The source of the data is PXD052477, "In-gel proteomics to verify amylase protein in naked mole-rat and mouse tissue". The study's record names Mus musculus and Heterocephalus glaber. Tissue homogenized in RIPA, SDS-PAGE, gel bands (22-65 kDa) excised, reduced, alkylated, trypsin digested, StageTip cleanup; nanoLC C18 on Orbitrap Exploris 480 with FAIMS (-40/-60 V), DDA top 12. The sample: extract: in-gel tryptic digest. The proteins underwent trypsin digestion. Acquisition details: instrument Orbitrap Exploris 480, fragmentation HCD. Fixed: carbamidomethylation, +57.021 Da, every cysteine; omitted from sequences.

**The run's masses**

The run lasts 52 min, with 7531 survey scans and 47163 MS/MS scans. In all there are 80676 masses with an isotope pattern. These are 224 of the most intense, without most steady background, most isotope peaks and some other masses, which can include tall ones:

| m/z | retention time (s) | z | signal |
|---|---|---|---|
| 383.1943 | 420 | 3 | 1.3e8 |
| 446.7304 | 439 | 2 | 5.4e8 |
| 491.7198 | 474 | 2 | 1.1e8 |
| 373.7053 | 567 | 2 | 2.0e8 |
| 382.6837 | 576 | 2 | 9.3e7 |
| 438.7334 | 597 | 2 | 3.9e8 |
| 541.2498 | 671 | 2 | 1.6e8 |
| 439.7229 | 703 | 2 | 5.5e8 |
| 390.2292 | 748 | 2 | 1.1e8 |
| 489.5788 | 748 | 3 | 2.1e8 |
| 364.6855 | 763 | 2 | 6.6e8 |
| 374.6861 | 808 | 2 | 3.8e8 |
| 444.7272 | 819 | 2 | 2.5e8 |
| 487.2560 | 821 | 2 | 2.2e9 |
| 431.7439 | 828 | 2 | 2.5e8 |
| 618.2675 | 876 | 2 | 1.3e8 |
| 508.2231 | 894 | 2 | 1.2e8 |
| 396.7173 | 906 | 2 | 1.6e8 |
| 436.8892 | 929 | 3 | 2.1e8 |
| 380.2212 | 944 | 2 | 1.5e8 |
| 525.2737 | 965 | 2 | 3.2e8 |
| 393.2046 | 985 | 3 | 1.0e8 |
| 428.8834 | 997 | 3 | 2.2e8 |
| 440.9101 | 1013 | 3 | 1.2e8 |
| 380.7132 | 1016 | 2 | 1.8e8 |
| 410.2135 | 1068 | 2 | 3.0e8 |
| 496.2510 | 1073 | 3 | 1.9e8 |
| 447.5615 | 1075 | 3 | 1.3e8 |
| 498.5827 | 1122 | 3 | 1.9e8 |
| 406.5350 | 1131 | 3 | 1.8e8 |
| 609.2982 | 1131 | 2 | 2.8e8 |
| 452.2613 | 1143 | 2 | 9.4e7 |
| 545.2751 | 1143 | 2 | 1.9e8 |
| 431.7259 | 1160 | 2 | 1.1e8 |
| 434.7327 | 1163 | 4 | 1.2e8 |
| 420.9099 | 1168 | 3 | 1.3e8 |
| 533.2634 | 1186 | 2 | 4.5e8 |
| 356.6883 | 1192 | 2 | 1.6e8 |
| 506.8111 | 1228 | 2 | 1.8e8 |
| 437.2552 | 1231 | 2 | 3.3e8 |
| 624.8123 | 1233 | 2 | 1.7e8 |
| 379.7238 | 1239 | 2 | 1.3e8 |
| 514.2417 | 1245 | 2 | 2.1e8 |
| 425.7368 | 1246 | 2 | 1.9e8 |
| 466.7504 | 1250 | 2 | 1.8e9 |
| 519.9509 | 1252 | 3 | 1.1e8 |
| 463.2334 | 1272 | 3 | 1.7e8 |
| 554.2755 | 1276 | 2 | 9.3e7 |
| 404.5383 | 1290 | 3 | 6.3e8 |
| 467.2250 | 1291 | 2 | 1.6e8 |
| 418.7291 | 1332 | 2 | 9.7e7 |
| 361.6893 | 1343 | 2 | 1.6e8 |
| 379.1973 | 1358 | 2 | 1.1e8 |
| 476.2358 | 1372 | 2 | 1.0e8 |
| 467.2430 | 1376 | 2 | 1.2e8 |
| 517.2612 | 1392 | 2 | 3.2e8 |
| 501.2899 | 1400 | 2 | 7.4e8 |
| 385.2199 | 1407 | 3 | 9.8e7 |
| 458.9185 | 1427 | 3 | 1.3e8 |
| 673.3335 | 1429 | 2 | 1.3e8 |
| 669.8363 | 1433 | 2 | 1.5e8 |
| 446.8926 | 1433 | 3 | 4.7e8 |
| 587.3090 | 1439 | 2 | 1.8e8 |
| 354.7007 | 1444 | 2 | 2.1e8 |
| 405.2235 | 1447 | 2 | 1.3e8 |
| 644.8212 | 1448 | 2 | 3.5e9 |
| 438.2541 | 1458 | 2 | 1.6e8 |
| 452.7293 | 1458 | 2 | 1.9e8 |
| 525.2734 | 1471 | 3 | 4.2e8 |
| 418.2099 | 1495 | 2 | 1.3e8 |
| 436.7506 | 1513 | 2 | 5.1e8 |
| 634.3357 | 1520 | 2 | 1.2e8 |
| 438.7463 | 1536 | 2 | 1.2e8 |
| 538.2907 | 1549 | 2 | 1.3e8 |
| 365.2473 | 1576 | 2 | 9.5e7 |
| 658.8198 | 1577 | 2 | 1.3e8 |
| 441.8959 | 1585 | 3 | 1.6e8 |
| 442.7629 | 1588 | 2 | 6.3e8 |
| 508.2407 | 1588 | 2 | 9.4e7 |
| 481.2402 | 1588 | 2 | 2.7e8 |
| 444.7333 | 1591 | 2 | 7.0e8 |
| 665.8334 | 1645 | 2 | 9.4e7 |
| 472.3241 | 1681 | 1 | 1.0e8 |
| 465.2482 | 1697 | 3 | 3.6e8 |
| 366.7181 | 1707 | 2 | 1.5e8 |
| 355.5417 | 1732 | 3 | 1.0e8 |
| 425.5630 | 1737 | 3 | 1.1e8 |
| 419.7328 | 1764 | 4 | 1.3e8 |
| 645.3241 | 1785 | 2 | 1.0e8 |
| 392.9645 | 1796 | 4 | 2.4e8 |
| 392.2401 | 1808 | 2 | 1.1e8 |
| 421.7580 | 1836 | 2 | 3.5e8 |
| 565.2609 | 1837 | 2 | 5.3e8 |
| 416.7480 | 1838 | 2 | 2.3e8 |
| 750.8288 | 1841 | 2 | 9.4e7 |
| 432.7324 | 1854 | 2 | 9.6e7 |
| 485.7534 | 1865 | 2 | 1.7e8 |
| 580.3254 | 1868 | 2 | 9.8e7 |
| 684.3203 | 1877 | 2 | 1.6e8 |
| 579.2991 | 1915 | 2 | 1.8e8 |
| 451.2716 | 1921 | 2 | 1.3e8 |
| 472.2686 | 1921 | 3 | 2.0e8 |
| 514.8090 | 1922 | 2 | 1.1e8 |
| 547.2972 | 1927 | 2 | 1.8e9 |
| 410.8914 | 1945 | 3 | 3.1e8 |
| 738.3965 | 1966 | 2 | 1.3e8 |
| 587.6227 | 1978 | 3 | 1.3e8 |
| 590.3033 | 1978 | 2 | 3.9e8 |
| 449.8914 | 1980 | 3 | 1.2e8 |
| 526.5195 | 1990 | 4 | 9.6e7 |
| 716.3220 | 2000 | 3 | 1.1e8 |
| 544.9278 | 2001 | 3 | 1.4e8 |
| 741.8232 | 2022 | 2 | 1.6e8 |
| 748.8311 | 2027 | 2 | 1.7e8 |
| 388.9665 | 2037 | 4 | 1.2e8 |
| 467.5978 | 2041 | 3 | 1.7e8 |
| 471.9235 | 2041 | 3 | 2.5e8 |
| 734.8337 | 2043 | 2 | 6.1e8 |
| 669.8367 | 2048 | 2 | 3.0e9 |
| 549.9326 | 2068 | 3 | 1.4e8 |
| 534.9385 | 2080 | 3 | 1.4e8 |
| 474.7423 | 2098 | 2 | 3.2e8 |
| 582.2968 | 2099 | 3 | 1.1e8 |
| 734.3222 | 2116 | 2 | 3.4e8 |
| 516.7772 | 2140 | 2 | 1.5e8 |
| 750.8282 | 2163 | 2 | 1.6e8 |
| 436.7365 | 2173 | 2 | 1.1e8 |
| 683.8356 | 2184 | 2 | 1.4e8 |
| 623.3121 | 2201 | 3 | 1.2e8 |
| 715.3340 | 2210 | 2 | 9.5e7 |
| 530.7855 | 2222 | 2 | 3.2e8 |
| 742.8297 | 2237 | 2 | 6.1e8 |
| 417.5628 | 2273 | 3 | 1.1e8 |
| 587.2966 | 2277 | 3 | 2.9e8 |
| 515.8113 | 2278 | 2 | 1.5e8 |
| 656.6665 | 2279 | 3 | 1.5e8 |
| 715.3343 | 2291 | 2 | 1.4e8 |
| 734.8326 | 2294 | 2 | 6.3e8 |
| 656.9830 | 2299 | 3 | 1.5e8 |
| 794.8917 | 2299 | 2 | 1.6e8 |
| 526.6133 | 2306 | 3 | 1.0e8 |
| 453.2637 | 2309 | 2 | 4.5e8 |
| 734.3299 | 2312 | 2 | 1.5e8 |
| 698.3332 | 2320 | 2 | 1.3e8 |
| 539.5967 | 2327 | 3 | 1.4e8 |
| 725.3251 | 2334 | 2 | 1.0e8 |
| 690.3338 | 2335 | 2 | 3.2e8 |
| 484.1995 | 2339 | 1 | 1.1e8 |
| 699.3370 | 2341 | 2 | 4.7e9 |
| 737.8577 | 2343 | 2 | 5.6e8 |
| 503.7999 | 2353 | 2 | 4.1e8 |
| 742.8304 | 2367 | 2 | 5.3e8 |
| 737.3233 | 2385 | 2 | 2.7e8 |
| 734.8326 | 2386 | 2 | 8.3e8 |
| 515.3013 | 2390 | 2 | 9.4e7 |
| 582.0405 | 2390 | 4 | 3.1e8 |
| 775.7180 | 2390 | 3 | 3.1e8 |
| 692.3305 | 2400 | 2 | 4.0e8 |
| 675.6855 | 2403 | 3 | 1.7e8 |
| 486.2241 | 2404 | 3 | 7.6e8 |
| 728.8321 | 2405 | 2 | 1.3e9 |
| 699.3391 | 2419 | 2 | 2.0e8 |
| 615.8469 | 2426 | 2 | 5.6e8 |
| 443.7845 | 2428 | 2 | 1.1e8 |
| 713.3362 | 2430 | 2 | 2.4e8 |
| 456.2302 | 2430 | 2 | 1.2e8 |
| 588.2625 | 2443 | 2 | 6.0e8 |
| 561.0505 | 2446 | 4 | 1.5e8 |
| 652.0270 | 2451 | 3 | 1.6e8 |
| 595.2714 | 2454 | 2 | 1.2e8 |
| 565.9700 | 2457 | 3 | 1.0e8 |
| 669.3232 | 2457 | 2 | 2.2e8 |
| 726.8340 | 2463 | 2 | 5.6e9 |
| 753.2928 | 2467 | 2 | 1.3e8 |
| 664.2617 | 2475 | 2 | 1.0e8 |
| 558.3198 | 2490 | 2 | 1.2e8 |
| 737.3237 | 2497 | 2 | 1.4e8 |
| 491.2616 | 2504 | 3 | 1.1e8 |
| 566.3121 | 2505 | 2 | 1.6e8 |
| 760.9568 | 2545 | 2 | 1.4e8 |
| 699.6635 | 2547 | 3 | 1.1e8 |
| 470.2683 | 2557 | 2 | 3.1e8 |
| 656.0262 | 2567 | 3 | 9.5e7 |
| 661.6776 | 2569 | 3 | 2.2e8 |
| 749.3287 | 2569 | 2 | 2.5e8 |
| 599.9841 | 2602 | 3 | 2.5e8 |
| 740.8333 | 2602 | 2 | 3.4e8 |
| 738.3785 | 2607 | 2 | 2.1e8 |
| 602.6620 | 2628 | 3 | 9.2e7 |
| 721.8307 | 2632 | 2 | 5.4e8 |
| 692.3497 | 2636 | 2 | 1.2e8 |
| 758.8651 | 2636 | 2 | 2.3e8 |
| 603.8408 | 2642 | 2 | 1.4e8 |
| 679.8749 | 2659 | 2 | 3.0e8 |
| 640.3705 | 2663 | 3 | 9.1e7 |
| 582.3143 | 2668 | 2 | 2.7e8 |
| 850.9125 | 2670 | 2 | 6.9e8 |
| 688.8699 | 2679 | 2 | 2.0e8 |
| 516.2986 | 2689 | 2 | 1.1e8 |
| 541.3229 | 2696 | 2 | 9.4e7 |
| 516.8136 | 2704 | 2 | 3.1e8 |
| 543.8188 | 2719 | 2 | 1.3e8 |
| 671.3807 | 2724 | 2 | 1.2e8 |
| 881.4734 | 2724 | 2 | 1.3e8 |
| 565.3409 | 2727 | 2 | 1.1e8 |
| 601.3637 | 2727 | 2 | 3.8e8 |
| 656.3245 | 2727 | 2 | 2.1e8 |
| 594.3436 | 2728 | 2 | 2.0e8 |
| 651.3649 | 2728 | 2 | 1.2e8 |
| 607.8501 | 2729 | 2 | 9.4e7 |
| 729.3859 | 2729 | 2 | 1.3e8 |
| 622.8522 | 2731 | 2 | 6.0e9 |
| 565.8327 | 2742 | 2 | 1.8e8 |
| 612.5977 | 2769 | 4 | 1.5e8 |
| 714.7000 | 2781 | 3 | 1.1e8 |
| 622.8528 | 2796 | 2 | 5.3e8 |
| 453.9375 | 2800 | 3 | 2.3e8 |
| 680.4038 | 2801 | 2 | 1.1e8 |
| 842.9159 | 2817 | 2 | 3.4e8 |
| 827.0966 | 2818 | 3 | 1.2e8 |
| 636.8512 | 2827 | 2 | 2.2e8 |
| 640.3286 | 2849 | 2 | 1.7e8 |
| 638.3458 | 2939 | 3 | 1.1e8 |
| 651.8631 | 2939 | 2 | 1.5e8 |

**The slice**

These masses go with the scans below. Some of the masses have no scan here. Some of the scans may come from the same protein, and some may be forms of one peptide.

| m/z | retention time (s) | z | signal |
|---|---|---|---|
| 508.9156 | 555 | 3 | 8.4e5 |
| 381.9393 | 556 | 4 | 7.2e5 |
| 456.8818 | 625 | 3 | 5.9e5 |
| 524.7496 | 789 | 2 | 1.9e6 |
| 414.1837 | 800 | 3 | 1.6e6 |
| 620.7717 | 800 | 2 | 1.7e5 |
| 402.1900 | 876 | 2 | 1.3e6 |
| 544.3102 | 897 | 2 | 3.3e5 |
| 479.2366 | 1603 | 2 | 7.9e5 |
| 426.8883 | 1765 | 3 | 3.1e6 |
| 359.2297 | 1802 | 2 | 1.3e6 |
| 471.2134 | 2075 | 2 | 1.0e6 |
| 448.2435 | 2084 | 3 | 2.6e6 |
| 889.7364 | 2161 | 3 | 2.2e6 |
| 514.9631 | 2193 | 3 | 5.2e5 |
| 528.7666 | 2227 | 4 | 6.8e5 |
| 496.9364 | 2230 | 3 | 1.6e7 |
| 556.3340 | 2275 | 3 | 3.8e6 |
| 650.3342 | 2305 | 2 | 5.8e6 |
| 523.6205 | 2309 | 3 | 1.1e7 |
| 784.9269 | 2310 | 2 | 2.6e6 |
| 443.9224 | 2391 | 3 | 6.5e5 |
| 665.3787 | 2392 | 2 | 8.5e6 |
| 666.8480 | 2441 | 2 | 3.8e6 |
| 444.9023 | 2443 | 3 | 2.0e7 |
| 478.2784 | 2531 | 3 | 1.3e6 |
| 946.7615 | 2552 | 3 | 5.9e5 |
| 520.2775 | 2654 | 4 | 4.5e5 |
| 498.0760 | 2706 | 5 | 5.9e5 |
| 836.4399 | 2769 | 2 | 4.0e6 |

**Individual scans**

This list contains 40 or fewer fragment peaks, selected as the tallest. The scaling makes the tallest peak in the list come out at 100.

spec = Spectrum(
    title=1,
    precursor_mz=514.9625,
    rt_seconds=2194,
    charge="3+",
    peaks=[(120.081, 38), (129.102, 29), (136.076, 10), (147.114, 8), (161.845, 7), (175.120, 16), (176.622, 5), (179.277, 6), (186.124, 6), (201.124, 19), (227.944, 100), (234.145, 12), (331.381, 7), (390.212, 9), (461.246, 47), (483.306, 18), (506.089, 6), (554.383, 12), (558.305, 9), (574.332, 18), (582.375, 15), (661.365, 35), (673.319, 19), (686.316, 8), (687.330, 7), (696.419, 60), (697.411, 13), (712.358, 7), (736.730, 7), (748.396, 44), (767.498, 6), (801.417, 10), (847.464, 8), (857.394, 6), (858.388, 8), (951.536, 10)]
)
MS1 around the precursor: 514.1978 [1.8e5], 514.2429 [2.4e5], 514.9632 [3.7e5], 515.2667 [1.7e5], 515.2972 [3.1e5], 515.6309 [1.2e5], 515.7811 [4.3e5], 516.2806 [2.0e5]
ID: GRGVIVNVSSIASQR, very strong
Source protein: 17beta-estradiol 17-dehydrogenase (LOC101723489, A0AAX6QRV9, Heterocephalus glaber)
Annotation: 175.120 = y1 | 201.124 = internal SI | 390.212 = y3 | 461.246 = y4 | 483.306 = b5 | 554.383 = a6 | 574.332 = y5 | 582.375 = b6 | 661.365 = y6 | 696.419 = b7 | 748.396 = y7 | 847.464 = y8 | 951.536 = b10-H2O

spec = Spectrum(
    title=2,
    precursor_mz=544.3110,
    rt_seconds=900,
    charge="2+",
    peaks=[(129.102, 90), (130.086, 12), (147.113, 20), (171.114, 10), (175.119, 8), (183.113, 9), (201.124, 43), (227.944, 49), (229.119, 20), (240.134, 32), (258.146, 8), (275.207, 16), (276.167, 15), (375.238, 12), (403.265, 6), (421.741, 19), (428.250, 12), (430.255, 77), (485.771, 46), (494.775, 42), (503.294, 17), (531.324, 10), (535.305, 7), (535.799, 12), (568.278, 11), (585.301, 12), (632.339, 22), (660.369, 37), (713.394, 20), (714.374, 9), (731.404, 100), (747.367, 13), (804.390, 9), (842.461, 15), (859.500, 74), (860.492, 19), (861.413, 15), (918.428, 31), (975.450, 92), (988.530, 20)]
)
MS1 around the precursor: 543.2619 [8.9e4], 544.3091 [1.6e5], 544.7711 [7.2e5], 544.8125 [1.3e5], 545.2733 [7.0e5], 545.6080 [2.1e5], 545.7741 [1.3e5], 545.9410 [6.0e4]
ID: VEKAEVKER, very strong
Source protein: Chromodomain-helicase-DNA-binding protein 4 (Chd4, Q6PDQ2, Mus musculus)
Annotation: 175.119 = y1 | 201.124 = a2 | 229.119 = b2 | 240.134 = internal EK-H2O | 258.146 = internal EK | 421.741 = y7-NH3++ | 428.250 = b4 | 430.255 = y7++ | 485.771 = y8-H2O++ | 494.775 = y8++ | 531.324 = y4 | 535.305 = precursor-H2O++ | 535.799 = precursor-NH3++ | 660.369 = y5 | 713.394 = y6-H2O | 714.374 = y6-NH3 | 731.404 = y6 | 859.500 = y7

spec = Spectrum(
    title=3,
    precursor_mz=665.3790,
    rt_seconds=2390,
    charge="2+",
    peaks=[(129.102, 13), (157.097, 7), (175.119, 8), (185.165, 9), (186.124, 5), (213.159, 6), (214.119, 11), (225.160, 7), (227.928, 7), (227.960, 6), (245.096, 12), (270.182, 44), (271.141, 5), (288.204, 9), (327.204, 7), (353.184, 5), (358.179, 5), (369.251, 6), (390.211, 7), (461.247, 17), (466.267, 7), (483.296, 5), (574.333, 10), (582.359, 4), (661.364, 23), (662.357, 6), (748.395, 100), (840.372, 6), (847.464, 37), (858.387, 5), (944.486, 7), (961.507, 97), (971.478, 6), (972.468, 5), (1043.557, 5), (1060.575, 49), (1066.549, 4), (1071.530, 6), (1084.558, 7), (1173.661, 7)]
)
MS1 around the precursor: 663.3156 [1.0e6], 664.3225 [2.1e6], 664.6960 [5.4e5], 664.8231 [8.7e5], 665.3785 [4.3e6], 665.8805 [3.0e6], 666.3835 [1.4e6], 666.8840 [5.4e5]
Against scan 1, this peptide measures about 213.12 Da lighter. The peaks in common include scan 1's y1, y3, y4, y5, y6, y7 and y8. Moved by the same mass: that scan's b5 to 270.182 (b3 here), b6 to 369.251 (b4 here), b7 to 483.296 (b5 here).
ID: GVIVNVSSIASQR, very strong
Source protein: 17beta-estradiol 17-dehydrogenase (LOC101723489, A0AAX6QRV9, Heterocephalus glaber)
Annotation: 129.102 = a2 | 157.097 = b2 | 175.119 = y1 | 185.165 = internal VI-CO | 186.124 = internal VN-CO | 213.159 = internal VI | 214.119 = internal VN | 270.182 = b3 | 327.204 = internal IVN | 369.251 = b4 | 390.211 = y3 | 461.247 = y4 | 466.267 = b5-NH3 | 483.296 = b5 | 574.333 = y5 | 582.359 = b6 | 661.364 = y6 | 748.395 = y7 | 847.464 = y8 | 944.486 = y9-NH3 | 961.507 = y9 | 1043.557 = y10-NH3 | 1060.575 = y10 | 1173.661 = y11

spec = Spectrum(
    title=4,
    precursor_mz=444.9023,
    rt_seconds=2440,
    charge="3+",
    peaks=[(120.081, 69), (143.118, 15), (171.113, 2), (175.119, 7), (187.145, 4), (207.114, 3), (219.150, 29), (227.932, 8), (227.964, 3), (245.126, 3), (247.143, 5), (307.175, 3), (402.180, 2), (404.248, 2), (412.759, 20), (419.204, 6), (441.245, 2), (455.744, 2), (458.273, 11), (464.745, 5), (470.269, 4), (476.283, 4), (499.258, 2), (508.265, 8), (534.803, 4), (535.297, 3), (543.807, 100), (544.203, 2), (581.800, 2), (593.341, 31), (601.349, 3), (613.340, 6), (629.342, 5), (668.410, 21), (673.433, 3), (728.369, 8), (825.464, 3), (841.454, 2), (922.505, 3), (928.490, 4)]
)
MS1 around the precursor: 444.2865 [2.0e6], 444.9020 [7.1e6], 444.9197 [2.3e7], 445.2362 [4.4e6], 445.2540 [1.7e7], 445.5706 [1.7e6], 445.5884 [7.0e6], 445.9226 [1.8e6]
ID: GLFSSLDHTSIR, very strong
Source protein: Cytochrome c1, heme protein, mitochondrial (CYC1, A0A0P6JCE4, Heterocephalus glaber)
Annotation: 120.081 = immonium F | 143.118 = a2 | 171.113 = b2 | 175.119 = y1 | 307.175 = y5++ | 455.744 = y8-H2O++ | 458.273 = y4-H2O | 464.745 = y8++ | 476.283 = y4 | 499.258 = y9-H2O++ | 508.265 = y9++ | 581.800 = y10++ | 613.340 = y5 | 728.369 = y6 | 841.454 = y7 | 928.490 = y8

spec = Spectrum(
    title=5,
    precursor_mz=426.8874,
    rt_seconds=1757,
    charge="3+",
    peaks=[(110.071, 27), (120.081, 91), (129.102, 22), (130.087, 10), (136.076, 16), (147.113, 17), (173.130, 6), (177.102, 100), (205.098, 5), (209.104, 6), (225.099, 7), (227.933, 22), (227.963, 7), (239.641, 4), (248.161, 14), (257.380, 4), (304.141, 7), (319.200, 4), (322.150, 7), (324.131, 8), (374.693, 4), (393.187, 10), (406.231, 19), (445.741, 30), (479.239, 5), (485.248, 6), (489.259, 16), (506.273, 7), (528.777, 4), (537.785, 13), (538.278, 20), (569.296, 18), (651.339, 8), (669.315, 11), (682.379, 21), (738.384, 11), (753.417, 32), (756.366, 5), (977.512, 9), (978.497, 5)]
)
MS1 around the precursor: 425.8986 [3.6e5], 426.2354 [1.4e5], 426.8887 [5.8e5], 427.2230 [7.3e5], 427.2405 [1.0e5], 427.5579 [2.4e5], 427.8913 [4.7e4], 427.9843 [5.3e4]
ID: GFPSHALYSATK, very strong
Source protein: 17beta-estradiol 17-dehydrogenase (LOC101723489, A0AAX6QRV9, Heterocephalus glaber)
Annotation: 110.071 = immonium H | 120.081 = immonium F | 129.102 = y1-H2O | 130.087 = y1-NH3 | 136.076 = immonium Y | 147.113 = y1 | 177.102 = a2 | 205.098 = b2 | 209.104 = internal HA | 225.099 = internal SH | 248.161 = y2 | 304.141 = internal PSH-H2O | 319.200 = y3 | 322.150 = internal PSH | 393.187 = internal PSHA | 406.231 = y4 | 445.741 = y8++ | 489.259 = y9++ | 506.273 = internal PSHAL | 528.777 = y10-H2O++ | 537.785 = y10++ | 569.296 = y5 | 682.379 = y6 | 753.417 = y7 | 977.512 = y9

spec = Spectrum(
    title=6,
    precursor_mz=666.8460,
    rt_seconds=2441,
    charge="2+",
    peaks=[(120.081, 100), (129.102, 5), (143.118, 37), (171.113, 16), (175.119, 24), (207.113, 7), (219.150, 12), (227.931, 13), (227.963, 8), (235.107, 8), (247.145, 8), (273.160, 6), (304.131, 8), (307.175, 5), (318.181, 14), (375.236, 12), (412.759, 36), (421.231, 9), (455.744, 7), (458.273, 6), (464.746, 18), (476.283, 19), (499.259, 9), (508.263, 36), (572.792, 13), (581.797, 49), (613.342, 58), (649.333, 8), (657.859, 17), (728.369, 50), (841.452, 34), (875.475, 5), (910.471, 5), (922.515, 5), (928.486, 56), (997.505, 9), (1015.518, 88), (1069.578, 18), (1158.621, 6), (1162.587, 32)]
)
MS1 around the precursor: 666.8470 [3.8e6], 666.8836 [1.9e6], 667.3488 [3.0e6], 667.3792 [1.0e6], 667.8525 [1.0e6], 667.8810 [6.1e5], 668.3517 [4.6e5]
The same neutral mass as scan 4, in a different charge state and at about the same time. The peaks in common include that scan's y4, y5, y6, y7, y8, y8++, y9++ and y10++.
ID: GLFSSLDHTSIR, strong
Source protein: Cytochrome c1, heme protein, mitochondrial (CYC1, A0A0P6JCE4, Heterocephalus glaber)
Annotation: 120.081 = immonium F | 143.118 = a2 | 171.113 = b2 | 175.119 = y1 | 207.113 = internal FS-CO | 235.107 = internal FS | 318.181 = b3 | 375.236 = y3 | 421.231 = y7++ | 455.744 = y8-H2O++ | 458.273 = y4-H2O | 464.746 = y8++ | 476.283 = y4 | 499.259 = y9-H2O++ | 508.263 = y9++ | 572.792 = y10-H2O++ | 581.797 = y10++ | 613.342 = y5 | 728.369 = y6 | 841.452 = y7 | 910.471 = y8-H2O | 928.486 = y8 | 997.505 = y9-H2O | 1015.518 = y9 | 1162.587 = y10

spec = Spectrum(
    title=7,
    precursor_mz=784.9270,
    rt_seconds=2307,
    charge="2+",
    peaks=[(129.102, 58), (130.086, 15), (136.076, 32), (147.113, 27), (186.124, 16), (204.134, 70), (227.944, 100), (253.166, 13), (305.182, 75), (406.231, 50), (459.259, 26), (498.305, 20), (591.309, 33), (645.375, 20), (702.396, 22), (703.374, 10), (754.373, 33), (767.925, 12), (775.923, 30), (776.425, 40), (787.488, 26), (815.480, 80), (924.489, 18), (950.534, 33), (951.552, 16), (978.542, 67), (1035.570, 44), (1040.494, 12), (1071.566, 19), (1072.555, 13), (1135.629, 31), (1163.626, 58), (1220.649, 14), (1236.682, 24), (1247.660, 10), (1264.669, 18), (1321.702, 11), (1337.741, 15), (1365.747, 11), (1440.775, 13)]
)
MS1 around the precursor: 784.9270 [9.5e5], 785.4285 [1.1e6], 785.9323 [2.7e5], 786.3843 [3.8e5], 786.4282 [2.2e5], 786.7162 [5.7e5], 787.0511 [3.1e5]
ID: LREVFGLYGQTTGK, very strong
Source protein: small monomeric GTPase (SAR1B, G5BN16, Heterocephalus glaber)
Annotation: 129.102 = y1-H2O | 130.086 = y1-NH3 | 136.076 = immonium Y | 147.113 = y1 | 186.124 = y2-H2O | 204.134 = y2 | 253.166 = b2-NH3 | 305.182 = y3 | 406.231 = y4 | 498.305 = b4 | 591.309 = y6 | 645.375 = b5 | 702.396 = b6 | 754.373 = y7 | 775.923 = precursor-H2O++ | 776.425 = precursor-H2O++ 13C | 787.488 = a7 | 815.480 = b7 | 924.489 = y9 | 978.542 = b8 | 1035.570 = b9 | 1135.629 = a10 | 1163.626 = b10 | 1236.682 = a11 | 1247.660 = b11-NH3 | 1264.669 = b11

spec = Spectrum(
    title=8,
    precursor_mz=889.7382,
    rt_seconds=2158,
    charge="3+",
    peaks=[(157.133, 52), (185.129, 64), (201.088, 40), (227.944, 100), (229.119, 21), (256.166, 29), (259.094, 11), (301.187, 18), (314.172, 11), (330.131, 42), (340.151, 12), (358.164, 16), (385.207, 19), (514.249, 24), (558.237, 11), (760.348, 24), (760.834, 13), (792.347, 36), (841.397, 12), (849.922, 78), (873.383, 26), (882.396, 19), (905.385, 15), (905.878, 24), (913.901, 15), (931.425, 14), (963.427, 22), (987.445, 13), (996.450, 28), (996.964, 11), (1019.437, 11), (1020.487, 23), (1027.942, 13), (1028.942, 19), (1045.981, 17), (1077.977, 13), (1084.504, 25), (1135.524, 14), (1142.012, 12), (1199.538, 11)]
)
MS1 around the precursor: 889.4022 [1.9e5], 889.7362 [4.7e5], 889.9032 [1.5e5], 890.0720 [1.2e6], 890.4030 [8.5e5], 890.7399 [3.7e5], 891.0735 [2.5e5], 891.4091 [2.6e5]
ID: ALAEEVEVQDGPTEDGEM[Oxidation]FM[Oxidation]RPGK, strong
Source protein: Cytochrome c1, heme protein, mitochondrial (CYC1, A0A0P6JCE4, Heterocephalus glaber)
Annotation: 157.133 = a2 | 185.129 = b2 | 256.166 = b3 | 301.187 = y3 | 314.172 = internal LAE | 330.131 = internal AEE | 340.151 = internal EEV-H2O | 358.164 = internal EEV | 385.207 = b4 | 514.249 = b5 | 760.348 = y14-CH4SO++ | 792.347 = y14++ | 905.385 = y16-NH3++ | 913.901 = y16++ | 931.425 = y17-CH4SO++ | 963.427 = y17++ | 1019.437 = y18-NH3++ | 1027.942 = y18++ | 1084.504 = b10 | 1135.524 = y10-CH4SO | 1142.012 = y20++ | 1199.538 = y10

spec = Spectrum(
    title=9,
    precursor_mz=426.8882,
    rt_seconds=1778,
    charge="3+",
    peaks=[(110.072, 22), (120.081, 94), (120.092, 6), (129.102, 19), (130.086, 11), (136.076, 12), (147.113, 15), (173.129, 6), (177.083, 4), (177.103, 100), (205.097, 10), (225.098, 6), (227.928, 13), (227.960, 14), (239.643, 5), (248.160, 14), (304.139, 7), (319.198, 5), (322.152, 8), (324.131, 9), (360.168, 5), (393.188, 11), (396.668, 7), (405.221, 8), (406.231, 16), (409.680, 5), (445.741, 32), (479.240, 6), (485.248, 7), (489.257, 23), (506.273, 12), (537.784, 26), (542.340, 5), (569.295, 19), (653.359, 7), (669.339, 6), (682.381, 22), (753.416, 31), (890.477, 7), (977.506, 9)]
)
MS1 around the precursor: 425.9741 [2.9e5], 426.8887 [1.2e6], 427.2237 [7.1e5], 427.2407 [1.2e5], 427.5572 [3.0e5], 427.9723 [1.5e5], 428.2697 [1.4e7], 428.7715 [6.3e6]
Same precursor as scan 5 and at about the same time. Shared peaks include that scan's y4, y5, y6, y7, y8++, y9, y9++ and y10++.
ID: GFPSHALYSATK, very strong
Source protein: 17beta-estradiol 17-dehydrogenase (LOC101723489, A0AAX6QRV9, Heterocephalus glaber)
Annotation: 110.072 = immonium H | 120.081 = immonium F | 129.102 = y1-H2O | 130.086 = y1-NH3 | 136.076 = immonium Y | 147.113 = y1 | 177.103 = a2 | 205.097 = b2 | 225.098 = internal SH | 248.160 = y2 | 304.139 = internal PSH-H2O | 319.198 = y3 | 322.152 = internal PSH | 393.188 = internal PSHA | 406.231 = y4 | 445.741 = y8++ | 489.257 = y9++ | 506.273 = internal PSHAL | 537.784 = y10++ | 569.295 = y5 | 669.339 = internal PSHALY | 682.381 = y6 | 753.416 = y7 | 890.477 = y8 | 977.506 = y9

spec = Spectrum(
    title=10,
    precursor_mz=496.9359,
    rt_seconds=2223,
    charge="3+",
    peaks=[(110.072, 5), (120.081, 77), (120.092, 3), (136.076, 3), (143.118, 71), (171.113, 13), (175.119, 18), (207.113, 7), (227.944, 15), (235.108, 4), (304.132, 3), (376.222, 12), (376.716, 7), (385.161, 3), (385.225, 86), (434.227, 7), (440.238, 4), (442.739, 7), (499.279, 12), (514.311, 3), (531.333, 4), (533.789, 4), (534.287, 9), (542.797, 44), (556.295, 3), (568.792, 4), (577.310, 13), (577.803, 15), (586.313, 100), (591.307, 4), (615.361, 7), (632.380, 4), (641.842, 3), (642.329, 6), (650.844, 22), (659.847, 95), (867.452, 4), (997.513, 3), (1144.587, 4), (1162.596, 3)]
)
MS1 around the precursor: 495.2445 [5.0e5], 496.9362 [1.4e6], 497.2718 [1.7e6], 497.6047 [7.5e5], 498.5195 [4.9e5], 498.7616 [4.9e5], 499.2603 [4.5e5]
Against scan 4, the neutral mass is about 156.10 Da heavier. Recurring here: scan 4's b2 and y1. Shifted by that mass, divided by the ion's charge: that scan's y4 to 632.380 (y5 here), y5++ to 385.225 (y6++ here), y8++ to 542.797 (y9++ here), y9++ to 586.313 (y10++ here), y10++ to 659.847 (y11++ here).
ID: GLFSSLDHTSIRR, very strong
Source protein: Cytochrome c1, heme protein, mitochondrial (CYC1, A0A0P6JCE4, Heterocephalus glaber)
Annotation: 110.072 = immonium H | 120.081 = immonium F | 143.118 = a2 | 171.113 = b2 | 175.119 = y1 | 207.113 = internal FS-CO | 235.108 = internal FS | 376.222 = y6-H2O++ | 376.716 = y6-NH3++ | 385.225 = y6++ | 434.227 = y7-NH3++ | 442.739 = y7++ | 499.279 = y8++ | 514.311 = y4-NH3 | 531.333 = y4 | 533.789 = y9-H2O++ | 534.287 = y9-NH3++ | 542.797 = y9++ | 577.310 = y10-H2O++ | 577.803 = y10-NH3++ | 586.313 = y10++ | 615.361 = y5-NH3 | 632.380 = y5 | 650.844 = y11-H2O++ | 659.847 = y11++

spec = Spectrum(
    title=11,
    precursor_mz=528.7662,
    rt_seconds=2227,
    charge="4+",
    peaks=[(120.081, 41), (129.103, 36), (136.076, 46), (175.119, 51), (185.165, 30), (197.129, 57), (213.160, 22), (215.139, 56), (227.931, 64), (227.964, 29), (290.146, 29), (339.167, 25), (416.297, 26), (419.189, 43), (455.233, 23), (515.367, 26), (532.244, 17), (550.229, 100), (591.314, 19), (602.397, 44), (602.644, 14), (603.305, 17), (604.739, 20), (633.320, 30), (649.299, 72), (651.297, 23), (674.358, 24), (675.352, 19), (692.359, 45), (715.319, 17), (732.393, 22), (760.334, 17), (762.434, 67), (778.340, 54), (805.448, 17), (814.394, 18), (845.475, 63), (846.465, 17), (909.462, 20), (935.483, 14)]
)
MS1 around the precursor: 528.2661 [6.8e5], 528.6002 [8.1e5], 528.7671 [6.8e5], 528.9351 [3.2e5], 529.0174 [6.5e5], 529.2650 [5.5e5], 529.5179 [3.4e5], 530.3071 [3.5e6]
ID: ELNARPM[Oxidation]EVFM[Oxidation]CSVLKR, strong
Source protein: a variant or close relative of small monomeric GTPase (SAR1B, G5BN16, Heterocephalus glaber)
Annotation: 120.081 = immonium F | 175.119 = y1 | 215.139 = a2 | 339.167 = b3-H2O | 416.297 = y3 | 455.233 = y7++ | 515.367 = y4 | 602.397 = y5 | 762.434 = y6 | 909.462 = y7

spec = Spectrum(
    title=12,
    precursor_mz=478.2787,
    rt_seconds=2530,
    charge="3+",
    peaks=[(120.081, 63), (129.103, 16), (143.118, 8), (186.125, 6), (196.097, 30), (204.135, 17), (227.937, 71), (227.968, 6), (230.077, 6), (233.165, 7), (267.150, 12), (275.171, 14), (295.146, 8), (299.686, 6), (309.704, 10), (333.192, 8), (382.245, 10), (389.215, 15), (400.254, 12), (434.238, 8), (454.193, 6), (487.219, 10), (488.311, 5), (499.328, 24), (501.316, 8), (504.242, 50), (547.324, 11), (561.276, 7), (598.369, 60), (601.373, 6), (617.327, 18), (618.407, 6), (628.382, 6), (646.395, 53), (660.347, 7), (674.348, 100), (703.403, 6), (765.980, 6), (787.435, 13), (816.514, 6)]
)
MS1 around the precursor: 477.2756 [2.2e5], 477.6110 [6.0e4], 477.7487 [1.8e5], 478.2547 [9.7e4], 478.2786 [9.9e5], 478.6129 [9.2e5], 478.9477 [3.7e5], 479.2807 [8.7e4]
ID: TGKLVFLGLDNAGK, very strong
Source protein: small monomeric GTPase (SAR1B, G5BN16, Heterocephalus glaber)
Annotation: 120.081 = immonium F | 129.103 = y1-H2O | 186.125 = y2-H2O | 204.135 = y2 | 230.077 = internal DN | 275.171 = y3 | 382.245 = b4-H2O | 389.215 = y4 | 400.254 = b4 | 487.219 = y5-NH3 | 499.328 = b5 | 504.242 = y5 | 617.327 = y6 | 628.382 = b6-H2O | 646.395 = b6 | 674.348 = y7 | 787.435 = y8

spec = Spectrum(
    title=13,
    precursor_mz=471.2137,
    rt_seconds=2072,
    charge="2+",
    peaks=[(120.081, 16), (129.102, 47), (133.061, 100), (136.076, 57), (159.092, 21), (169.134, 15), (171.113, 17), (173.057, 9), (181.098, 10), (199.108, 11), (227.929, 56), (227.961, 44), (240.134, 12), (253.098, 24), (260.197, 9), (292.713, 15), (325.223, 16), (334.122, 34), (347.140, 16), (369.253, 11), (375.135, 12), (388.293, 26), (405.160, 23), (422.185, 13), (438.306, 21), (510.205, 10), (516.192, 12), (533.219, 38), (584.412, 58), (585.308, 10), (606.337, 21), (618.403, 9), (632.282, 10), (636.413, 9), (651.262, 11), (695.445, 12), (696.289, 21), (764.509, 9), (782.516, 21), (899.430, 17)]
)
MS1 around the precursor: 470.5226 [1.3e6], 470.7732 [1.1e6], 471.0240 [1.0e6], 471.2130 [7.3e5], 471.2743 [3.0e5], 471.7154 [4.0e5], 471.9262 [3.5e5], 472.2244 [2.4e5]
ID: WM[Oxidation]AQYIN, very strong
Source protein: small monomeric GTPase (SAR1B, G5BN16, Heterocephalus glaber)
Annotation: 133.061 = y1 | 136.076 = immonium Y | 159.092 = immonium W | 334.122 = b2 | 347.140 = internal M[Oxidation]AQ | 405.160 = b3 | 510.205 = internal M[Oxidation]AQY | 516.192 = b4-NH3 | 533.219 = b4 | 632.282 = b5-CH4SO | 696.289 = b5

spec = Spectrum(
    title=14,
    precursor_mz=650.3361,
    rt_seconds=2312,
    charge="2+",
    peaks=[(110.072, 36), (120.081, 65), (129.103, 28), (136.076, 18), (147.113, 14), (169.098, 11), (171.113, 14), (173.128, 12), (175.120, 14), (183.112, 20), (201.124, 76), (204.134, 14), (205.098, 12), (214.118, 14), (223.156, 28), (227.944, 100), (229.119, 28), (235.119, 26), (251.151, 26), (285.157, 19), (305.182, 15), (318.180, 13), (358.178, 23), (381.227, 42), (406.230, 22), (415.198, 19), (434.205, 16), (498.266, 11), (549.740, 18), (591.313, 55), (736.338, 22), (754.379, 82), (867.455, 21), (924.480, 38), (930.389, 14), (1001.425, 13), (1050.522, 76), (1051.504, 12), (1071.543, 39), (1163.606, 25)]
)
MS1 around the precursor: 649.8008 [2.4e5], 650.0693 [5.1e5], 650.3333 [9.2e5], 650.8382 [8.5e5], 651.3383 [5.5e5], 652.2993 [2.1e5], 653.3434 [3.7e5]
Against scan 7, the neutral mass is about 269.18 Da lighter. Shared peaks include that scan's y1, y2, y3, y4, y6, y7 and y9. Shifted by that mass: scan 7's b4 to 229.119 (b2 here).
ID: EVFGLYGQTTGK, very strong
Source protein: small monomeric GTPase (SAR1B, G5BN16, Heterocephalus glaber)
Annotation: 120.081 = immonium F | 129.103 = y1-H2O | 136.076 = immonium Y | 147.113 = y1 | 171.113 = internal GL | 201.124 = a2 | 204.134 = y2 | 205.098 = internal FG | 229.119 = b2 | 305.182 = y3 | 318.180 = internal FGL | 358.178 = b3-H2O | 406.230 = y4 | 415.198 = b4-H2O | 591.313 = y6 | 754.379 = y7 | 867.455 = y8 | 924.480 = y9 | 1071.543 = y10

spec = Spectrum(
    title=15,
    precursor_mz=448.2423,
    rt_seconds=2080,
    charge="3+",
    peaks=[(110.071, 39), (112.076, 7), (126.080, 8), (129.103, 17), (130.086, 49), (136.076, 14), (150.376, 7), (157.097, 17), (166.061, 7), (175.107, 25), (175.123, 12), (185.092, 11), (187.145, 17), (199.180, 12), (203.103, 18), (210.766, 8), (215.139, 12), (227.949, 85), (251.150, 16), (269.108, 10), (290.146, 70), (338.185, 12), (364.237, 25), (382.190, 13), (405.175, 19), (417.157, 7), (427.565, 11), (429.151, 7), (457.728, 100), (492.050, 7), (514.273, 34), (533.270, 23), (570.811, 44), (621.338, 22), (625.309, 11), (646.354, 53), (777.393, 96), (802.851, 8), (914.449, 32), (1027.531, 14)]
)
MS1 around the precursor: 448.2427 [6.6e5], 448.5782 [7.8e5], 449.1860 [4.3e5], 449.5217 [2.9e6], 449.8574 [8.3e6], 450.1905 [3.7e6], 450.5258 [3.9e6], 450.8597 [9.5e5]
ID: TTLLHMLKDDR, very strong
Source protein: small monomeric GTPase (SAR1B, G5BN16, Heterocephalus glaber)
Annotation: 110.071 = immonium H | 175.107 = a2 | 185.092 = b2-H2O | 187.145 = internal TL-CO | 203.103 = b2 | 215.139 = internal TL | 251.150 = internal LH | 269.108 = internal HM | 290.146 = y2 | 364.237 = internal LLH | 382.190 = internal LHM | 405.175 = y3 | 457.728 = y7++ | 514.273 = y8++ | 533.270 = y4 | 570.811 = y9++ | 621.338 = y10++ | 646.354 = y5 | 777.393 = y6 | 914.449 = y7 | 1027.531 = y8

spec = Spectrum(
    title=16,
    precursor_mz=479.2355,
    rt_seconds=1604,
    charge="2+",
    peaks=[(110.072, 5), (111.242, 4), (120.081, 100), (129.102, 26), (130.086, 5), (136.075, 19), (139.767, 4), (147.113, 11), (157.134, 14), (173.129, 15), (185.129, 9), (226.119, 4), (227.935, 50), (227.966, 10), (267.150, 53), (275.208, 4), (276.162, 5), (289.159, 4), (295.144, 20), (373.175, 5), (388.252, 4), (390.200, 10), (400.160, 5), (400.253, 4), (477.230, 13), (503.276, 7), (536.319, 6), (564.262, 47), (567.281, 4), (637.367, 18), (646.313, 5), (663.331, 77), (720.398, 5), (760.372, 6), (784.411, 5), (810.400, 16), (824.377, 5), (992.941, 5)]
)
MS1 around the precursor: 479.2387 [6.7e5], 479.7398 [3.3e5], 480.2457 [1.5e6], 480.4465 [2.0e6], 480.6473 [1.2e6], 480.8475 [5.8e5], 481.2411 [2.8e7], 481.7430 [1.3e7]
ID: FFVSSNEK, strong
Source protein: Mannose-binding protein C (MBL2, G5CAB8, Heterocephalus glaber)
Annotation: 120.081 = immonium F | 129.102 = y1-H2O | 130.086 = y1-NH3 | 147.113 = y1 | 267.150 = a2 | 295.144 = b2 | 373.175 = y3-NH3 | 390.200 = y3 | 477.230 = y4 | 564.262 = y5 | 663.331 = y6 | 810.400 = y7

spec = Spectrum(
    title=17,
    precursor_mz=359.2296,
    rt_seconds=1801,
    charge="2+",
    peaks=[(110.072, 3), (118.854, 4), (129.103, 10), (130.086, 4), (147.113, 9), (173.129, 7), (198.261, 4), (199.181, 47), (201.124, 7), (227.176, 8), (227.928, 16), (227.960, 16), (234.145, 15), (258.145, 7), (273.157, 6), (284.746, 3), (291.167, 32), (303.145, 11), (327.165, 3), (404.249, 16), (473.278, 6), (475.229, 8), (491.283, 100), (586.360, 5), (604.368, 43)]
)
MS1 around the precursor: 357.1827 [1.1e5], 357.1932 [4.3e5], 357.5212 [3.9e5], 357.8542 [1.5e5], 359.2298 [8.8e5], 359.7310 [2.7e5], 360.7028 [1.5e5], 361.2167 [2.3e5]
ID: LLSLGSK, strong / LLSISGK, very weak
The fragments do not clearly separate these candidates.
Source protein: 17beta-estradiol 17-dehydrogenase (LOC101723489, A0AAX6QRV9, Heterocephalus glaber)
Annotation, taking the likeliest candidate: 129.103 = y1-H2O | 130.086 = y1-NH3 | 147.113 = y1 | 173.129 = internal LS-CO | 199.181 = a2 | 201.124 = internal LS | 227.176 = b2 | 234.145 = y2 | 258.145 = internal SLG | 273.157 = y3-H2O | 291.167 = y3 | 404.249 = y4 | 491.283 = y5 | 586.360 = y6-H2O | 604.368 = y6

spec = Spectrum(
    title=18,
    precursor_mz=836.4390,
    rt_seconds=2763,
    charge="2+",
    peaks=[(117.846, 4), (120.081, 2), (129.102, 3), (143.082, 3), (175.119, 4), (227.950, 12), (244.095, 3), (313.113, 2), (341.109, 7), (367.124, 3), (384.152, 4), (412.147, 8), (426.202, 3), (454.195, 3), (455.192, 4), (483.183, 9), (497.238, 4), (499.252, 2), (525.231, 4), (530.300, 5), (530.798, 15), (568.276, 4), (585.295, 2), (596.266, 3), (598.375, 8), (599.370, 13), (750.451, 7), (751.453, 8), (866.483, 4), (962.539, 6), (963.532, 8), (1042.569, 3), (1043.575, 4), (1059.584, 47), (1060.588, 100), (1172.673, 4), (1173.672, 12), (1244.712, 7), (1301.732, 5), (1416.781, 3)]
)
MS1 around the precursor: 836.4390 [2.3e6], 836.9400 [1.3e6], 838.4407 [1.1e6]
ID: unassigned

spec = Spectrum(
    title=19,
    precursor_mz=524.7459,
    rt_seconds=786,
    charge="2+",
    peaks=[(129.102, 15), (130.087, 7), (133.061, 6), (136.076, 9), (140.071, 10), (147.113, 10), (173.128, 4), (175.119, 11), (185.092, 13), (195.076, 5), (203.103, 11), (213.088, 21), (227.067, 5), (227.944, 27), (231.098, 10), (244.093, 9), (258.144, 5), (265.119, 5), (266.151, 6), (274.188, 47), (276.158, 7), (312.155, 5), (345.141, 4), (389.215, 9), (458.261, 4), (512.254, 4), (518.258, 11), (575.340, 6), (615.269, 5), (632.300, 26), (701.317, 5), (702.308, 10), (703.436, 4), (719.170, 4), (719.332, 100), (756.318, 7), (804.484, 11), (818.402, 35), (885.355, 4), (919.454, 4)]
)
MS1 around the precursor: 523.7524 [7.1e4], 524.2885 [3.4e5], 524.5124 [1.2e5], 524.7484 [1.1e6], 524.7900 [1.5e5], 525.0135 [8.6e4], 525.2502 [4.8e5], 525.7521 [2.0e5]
ID: ETVSNEDVR, strong
Source protein: Mannose-binding protein C (MBL2, G5CAB8, Heterocephalus glaber)
Annotation: 175.119 = y1 | 203.103 = a2 | 213.088 = b2-H2O | 231.098 = b2 | 244.093 = internal NE | 274.188 = y2 | 312.155 = b3-H2O | 389.215 = y3 | 518.258 = y4 | 615.269 = y5-NH3 | 632.300 = y5 | 701.317 = y6-H2O | 702.308 = y6-NH3 | 719.332 = y6 | 818.402 = y7 | 919.454 = y8

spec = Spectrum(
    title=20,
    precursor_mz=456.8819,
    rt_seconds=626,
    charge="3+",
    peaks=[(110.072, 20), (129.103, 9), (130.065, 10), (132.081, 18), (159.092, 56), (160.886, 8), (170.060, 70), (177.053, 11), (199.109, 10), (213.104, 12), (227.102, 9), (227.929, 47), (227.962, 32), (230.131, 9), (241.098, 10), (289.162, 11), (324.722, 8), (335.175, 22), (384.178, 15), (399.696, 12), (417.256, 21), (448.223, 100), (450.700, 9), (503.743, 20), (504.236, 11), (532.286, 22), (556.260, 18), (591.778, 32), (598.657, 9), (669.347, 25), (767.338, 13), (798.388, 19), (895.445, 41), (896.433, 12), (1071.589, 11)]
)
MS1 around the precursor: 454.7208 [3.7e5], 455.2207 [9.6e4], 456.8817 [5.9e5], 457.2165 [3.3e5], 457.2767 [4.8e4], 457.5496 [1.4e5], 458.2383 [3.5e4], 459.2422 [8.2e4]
ID: WASEPEHDNRK, very strong
Source protein: Cytochrome c1, heme protein, mitochondrial (CYC1, A0A0P6JCE4, Heterocephalus glaber)
Annotation: 110.072 = immonium H | 129.103 = y1-H2O | 159.092 = immonium W | 199.109 = internal EP-CO | 227.102 = internal EP | 230.131 = a2 | 335.175 = y5++ | 399.696 = y6++ | 417.256 = y3 | 448.223 = y7++ | 503.743 = y8-H2O++ | 504.236 = y8-NH3++ | 532.286 = y4 | 556.260 = y9++ | 591.778 = y10++ | 669.347 = y5 | 798.388 = y6 | 895.445 = y7

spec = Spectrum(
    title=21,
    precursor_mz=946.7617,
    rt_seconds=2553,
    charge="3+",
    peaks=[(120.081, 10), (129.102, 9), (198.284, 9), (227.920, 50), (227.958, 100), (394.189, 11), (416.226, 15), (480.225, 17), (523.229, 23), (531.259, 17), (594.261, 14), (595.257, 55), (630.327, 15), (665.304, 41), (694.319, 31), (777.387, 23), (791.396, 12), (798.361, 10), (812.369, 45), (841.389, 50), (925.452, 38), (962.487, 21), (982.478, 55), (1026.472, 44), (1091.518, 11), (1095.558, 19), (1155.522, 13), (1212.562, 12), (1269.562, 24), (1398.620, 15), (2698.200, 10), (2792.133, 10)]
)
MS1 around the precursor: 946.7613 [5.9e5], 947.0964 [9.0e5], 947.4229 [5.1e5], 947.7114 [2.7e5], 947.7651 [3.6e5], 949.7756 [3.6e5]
ID: NAAHEAAFLGITDEENEGQFVDM[Oxidation]TGR, very strong
Source protein: Mannose-binding protein C (MBL2, G5CAB8, Heterocephalus glaber)
Annotation: 120.081 = immonium F | 394.189 = b4 | 416.226 = y4-CH4SO | 480.225 = y4 | 523.229 = b5 | 594.261 = b6 | 595.257 = y5 | 630.327 = y6-CH4SO | 665.304 = b7 | 694.319 = y6 | 777.387 = y7-CH4SO | 812.369 = b8 | 841.389 = y7 | 925.452 = b9 | 982.478 = b10 | 1026.472 = y9 | 1091.518 = y10-CH4SO | 1095.558 = b11 | 1155.522 = y10 | 1269.562 = y11 | 1398.620 = y12

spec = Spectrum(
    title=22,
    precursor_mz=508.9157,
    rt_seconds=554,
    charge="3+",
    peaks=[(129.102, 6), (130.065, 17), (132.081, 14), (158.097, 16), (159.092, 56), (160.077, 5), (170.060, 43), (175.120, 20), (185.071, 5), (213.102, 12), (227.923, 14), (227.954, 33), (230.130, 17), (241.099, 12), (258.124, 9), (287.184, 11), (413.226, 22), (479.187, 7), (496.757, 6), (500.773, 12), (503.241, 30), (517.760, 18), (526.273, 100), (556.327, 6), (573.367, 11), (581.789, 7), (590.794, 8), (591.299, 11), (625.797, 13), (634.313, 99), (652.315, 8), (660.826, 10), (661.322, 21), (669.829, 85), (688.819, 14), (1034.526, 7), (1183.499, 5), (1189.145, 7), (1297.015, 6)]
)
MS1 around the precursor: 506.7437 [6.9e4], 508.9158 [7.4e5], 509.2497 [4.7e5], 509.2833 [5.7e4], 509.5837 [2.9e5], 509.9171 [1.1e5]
Compared with scan 20, this peptide measures about 156.10 Da heavier. Moved by the same mass, divided by the ion's charge: scan 20's y3 to 573.367 (y4 here), y5++ to 413.226 (y6++ here), y7++ to 526.273 (y8++ here), y9++ to 634.313 (y10++ here), y10++ to 669.829 (y11++ here).
ID: WASEPEHDNRKR, very strong
Source protein: Cytochrome c1, heme protein, mitochondrial (CYC1, A0A0P6JCE4, Heterocephalus glaber)
Annotation: 159.092 = immonium W | 175.120 = y1 | 230.130 = a2 | 258.124 = b2 | 287.184 = y4++ | 413.226 = y6++ | 479.187 = internal PEHD | 503.241 = precursor-NH3+++ | 517.760 = y8-NH3++ | 526.273 = y8++ | 556.327 = y4-NH3 | 573.367 = y4 | 581.789 = y9-H2O++ | 590.794 = y9++ | 591.299 = y9++ 13C | 625.797 = y10-NH3++ | 634.313 = y10++ | 660.826 = y11-H2O++ | 661.322 = y11-NH3++ | 669.829 = y11++ | 1034.526 = y8-NH3

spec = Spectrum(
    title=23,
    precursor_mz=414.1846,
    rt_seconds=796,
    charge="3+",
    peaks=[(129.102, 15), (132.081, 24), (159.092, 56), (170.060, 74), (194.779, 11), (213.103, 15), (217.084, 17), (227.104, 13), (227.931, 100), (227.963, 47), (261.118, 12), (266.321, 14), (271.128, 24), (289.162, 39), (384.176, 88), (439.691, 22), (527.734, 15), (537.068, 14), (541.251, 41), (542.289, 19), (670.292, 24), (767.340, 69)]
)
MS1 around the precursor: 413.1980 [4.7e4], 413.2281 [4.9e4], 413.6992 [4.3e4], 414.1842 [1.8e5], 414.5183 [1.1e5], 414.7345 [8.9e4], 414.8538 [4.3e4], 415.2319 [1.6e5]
Compared with scan 20, the neutral mass is about 128.09 Da lighter. Shifted by that mass, divided by the ion's charge: scan 20's y3 to 289.162 (y2 here), y5 to 541.251 (y4 here), y5++ to 271.128 (y4++ here), y6 to 670.292 (y5 here), y7 to 767.340 (y6 here).
ID: WASEPEHDNR, very strong
Source protein: Cytochrome c1, heme protein, mitochondrial (CYC1, A0A0P6JCE4, Heterocephalus glaber)
Annotation: 159.092 = immonium W | 217.084 = internal SE | 227.104 = internal EP | 271.128 = y4++ | 289.162 = y2 | 384.176 = y6++ | 439.691 = y7-H2O++ | 527.734 = y9++ | 541.251 = y4 | 670.292 = y5 | 767.340 = y6

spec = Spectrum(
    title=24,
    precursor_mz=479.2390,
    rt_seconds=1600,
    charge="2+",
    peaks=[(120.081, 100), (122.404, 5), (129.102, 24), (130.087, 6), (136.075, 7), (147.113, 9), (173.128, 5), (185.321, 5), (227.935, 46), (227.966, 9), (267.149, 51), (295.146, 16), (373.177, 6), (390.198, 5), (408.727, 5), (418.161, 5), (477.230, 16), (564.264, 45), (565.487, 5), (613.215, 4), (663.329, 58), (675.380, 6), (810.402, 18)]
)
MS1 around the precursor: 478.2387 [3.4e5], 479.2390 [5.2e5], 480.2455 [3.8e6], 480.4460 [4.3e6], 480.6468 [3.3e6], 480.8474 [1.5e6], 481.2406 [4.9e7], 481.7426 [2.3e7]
Same precursor as scan 16 and at about the same time. Shared peaks include that scan's b2, y1, y3, y4, y5, y6 and y7.
ID: FFVSSNEK, very strong
Source protein: Mannose-binding protein C (MBL2, G5CAB8, Heterocephalus glaber)
Annotation: 120.081 = immonium F | 129.102 = y1-H2O | 130.087 = y1-NH3 | 147.113 = y1 | 267.149 = a2 | 295.146 = b2 | 373.177 = y3-NH3 | 390.198 = y3 | 418.161 = internal SSNE | 477.230 = y4 | 564.264 = y5 | 663.329 = y6 | 810.402 = y7

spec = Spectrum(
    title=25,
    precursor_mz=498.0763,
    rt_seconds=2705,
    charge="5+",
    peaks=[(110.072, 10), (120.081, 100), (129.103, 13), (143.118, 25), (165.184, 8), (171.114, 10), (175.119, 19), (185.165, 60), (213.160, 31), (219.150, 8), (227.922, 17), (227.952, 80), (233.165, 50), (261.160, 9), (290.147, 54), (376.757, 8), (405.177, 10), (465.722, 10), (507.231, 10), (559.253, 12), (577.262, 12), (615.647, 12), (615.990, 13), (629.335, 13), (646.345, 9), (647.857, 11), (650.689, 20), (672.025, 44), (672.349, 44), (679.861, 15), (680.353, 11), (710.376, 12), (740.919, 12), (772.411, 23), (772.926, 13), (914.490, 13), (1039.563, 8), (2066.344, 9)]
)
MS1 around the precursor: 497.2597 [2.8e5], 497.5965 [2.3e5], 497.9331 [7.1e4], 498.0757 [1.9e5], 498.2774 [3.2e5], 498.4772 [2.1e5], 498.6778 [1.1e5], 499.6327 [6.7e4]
Relative to scan 15, this peptide measures about 1143.64 Da heavier. Shared peaks include scan 15's y2, y3 and y5.
ID: LVFLGLDNAGKTTLLHM[Oxidation]LKDDR, strong
Source protein: small monomeric GTPase (SAR1B, G5BN16, Heterocephalus glaber)
Annotation: 110.072 = immonium H | 120.081 = immonium F | 143.118 = internal LG-CO | 171.114 = internal LG | 175.119 = y1 | 185.165 = a2 | 213.160 = b2 | 233.165 = internal FL-CO | 261.160 = internal FL | 290.147 = y2 | 405.177 = y3 | 465.722 = y7++ | 629.335 = y10++ | 646.345 = y5 | 647.857 = y11-CH4SO++ | 672.025 = y18+++ | 679.861 = y11++ | 772.411 = y13++

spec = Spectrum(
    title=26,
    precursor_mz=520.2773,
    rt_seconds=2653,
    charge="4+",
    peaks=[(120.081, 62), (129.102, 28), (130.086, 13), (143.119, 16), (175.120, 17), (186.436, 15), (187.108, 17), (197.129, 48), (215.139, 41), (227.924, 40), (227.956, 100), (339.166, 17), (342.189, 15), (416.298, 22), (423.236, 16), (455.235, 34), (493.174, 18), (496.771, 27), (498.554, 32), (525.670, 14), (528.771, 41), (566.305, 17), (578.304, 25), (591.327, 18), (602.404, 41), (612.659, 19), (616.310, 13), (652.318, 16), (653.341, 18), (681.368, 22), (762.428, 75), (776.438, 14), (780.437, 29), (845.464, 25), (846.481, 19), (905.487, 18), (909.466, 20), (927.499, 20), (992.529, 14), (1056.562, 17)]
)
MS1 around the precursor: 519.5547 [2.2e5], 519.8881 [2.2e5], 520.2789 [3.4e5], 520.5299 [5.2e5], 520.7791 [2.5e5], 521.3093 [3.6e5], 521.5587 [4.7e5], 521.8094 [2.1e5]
ID: ELNARPLEVFM[Oxidation]CSVLKR, very strong
Source protein: small monomeric GTPase (SAR1B, G5BN16, Heterocephalus glaber)
Annotation: 120.081 = immonium F | 175.120 = y1 | 187.108 = internal SV | 215.139 = a2 | 339.166 = b3-H2O | 342.189 = internal NAR | 416.298 = y3 | 423.236 = y7-CH4SO++ | 455.235 = y7++ | 496.771 = y8-CH4SO++ | 528.771 = y8++ | 566.305 = b5-H2O | 578.304 = y9++ | 602.404 = y5 | 612.659 = y15+++ | 681.368 = b6 | 762.428 = y6 | 776.438 = b7-H2O | 845.464 = y7-CH4SO | 905.487 = b8-H2O | 909.466 = y7 | 992.529 = y8-CH4SO

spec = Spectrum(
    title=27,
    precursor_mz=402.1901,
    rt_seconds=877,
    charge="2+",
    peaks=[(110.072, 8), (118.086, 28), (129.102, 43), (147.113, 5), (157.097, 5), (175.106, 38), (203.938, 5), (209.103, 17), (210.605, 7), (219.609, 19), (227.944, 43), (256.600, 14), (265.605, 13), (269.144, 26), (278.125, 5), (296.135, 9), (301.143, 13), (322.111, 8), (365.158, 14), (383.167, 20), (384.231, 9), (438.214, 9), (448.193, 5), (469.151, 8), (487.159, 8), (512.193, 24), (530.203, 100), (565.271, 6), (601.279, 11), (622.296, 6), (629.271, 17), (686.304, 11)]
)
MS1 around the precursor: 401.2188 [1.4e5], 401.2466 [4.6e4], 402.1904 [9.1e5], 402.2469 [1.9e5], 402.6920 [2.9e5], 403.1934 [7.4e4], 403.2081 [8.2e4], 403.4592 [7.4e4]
ID: AHSSM[Oxidation]VGV, very strong
Source protein: Phosphoglycerate kinase 1 (Pgk1, P09411, Mus musculus)
Annotation: 110.072 = immonium H | 118.086 = y1 | 157.097 = y2-H2O | 175.106 = y2 | 209.103 = b2 | 256.600 = b5-H2O++ | 265.605 = b5++ | 278.125 = b3-H2O | 296.135 = b3 | 365.158 = b4-H2O | 383.167 = b4 | 512.193 = b5-H2O | 530.203 = b5 | 565.271 = b6-CH4SO | 601.279 = a6 | 622.296 = b7-CH4SO | 629.271 = b6

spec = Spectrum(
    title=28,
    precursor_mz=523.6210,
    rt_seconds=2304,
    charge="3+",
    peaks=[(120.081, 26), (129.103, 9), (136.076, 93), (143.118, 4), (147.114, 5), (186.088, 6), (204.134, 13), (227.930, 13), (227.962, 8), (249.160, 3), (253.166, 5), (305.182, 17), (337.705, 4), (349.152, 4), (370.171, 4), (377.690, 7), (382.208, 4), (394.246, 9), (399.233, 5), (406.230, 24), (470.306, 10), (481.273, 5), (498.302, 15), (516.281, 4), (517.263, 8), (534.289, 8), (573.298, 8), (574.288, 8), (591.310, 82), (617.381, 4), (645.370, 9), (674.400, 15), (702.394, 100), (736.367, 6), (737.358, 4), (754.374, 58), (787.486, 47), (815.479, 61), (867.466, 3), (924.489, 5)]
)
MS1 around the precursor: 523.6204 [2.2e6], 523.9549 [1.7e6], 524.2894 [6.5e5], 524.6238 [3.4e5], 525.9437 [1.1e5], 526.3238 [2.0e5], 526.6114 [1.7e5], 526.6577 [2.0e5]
The same neutral mass as scan 7, at another charge and at about the same time. Recurring here: scan 7's b6, b7, y1, y2, y3, y4, y6 and y7.
ID: LREVFGLYGQTTGK, very strong
Source protein: small monomeric GTPase (SAR1B, G5BN16, Heterocephalus glaber)
Annotation: 120.081 = immonium F | 129.103 = y1-H2O | 136.076 = immonium Y | 147.114 = y1 | 186.088 = internal GQ | 204.134 = y2 | 253.166 = b2-NH3 | 305.182 = y3 | 349.152 = internal YGQ | 377.690 = y7++ | 382.208 = b3-NH3 | 399.233 = b3 | 406.230 = y4 | 470.306 = a4 | 481.273 = b4-NH3 | 498.302 = b4 | 516.281 = y5-H2O | 517.263 = y5-NH3 | 534.289 = y5 | 573.298 = y6-H2O | 574.288 = y6-NH3 | 591.310 = y6 | 617.381 = a5 | 645.370 = b5 | 674.400 = a6 | 702.394 = b6 | 736.367 = y7-H2O | 754.374 = y7 | 787.486 = a7 | 815.479 = b7 | 867.466 = y8

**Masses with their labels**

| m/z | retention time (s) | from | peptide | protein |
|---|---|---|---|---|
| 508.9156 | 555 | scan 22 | WASEPEHDNRKR | CYC1 |
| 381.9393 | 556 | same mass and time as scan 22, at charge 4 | WASEPEHDNRKR | CYC1 |
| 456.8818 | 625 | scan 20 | WASEPEHDNRK | CYC1 |
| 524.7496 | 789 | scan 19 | ETVSNEDVR | MBL2 |
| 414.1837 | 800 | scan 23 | WASEPEHDNR | CYC1 |
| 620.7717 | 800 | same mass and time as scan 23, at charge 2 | WASEPEHDNR | CYC1 |
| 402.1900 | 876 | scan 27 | AHSSM[Oxidation]VGV | Pgk1 |
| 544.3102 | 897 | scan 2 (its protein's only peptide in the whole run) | VEKAEVKER | Chd4 (rests on one peptide) |
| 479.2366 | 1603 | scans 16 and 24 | FFVSSNEK | MBL2 |
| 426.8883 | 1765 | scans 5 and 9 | GFPSHALYSATK | 17beta-estradiol 17-dehydrogenase (A0AAX6QRV9) |
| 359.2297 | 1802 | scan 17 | LLSLGSK | 17beta-estradiol 17-dehydrogenase (A0AAX6QRV9) |
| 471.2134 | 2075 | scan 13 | WM[Oxidation]AQYIN | SAR1B |
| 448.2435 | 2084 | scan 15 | TTLLHMLKDDR | SAR1B |
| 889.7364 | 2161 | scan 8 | ALAEEVEVQDGPTEDGEM[Oxidation]FM[Oxidation]RPGK | CYC1 |
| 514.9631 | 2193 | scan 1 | GRGVIVNVSSIASQR | 17beta-estradiol 17-dehydrogenase (A0AAX6QRV9) |
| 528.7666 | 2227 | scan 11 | ELNARPM[Oxidation]EVFM[Oxidation]CSVLKR | a variant or close relative of SAR1B |
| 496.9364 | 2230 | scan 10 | GLFSSLDHTSIRR | CYC1 |
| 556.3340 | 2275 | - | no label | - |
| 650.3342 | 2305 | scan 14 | EVFGLYGQTTGK | SAR1B |
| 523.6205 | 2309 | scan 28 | LREVFGLYGQTTGK | SAR1B |
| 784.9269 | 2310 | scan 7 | LREVFGLYGQTTGK | SAR1B |
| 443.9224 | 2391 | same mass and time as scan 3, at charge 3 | GVIVNVSSIASQR | 17beta-estradiol 17-dehydrogenase (A0AAX6QRV9) |
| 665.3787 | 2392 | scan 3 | GVIVNVSSIASQR | 17beta-estradiol 17-dehydrogenase (A0AAX6QRV9) |
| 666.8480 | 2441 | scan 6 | GLFSSLDHTSIR | CYC1 |
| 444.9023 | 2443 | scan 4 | GLFSSLDHTSIR | CYC1 |
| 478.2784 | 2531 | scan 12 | TGKLVFLGLDNAGK | SAR1B |
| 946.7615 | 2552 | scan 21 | NAAHEAAFLGITDEENEGQFVDM[Oxidation]TGR | MBL2 |
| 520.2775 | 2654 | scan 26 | ELNARPLEVFM[Oxidation]CSVLKR | SAR1B |
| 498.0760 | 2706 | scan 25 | LVFLGLDNAGKTTLLHM[Oxidation]LKDDR | SAR1B |
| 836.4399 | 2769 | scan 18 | no label | - |

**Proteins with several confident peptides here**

- Scans 1, 3, 5, 9 and 17: 4 peptides of 17beta-estradiol 17-dehydrogenase (LOC101723489, A0AAX6QRV9, Heterocephalus glaber). These scans cover residues 51-77 and 170-176 of its 191 residues.
- Scans 4, 6, 8, 10, 20, 22 and 23: 6 peptides of Cytochrome c1, heme protein, mitochondrial (CYC1, A0A0P6JCE4, Heterocephalus glaber). These scans cover residues 141-153, 188-211 and 317-328 of its 366 residues.
- Scans 7, 11, 12, 13, 14, 15, 25, 26 and 28: 8 peptides of small monomeric GTPase (SAR1B, G5BN16, Heterocephalus glaber) or of its close relatives.
- Scans 16, 19, 21 and 24: 3 peptides of Mannose-binding protein C (MBL2, G5CAB8, Heterocephalus glaber). These scans cover residues 20-28, 136-143 and 174-199 of its 246 residues.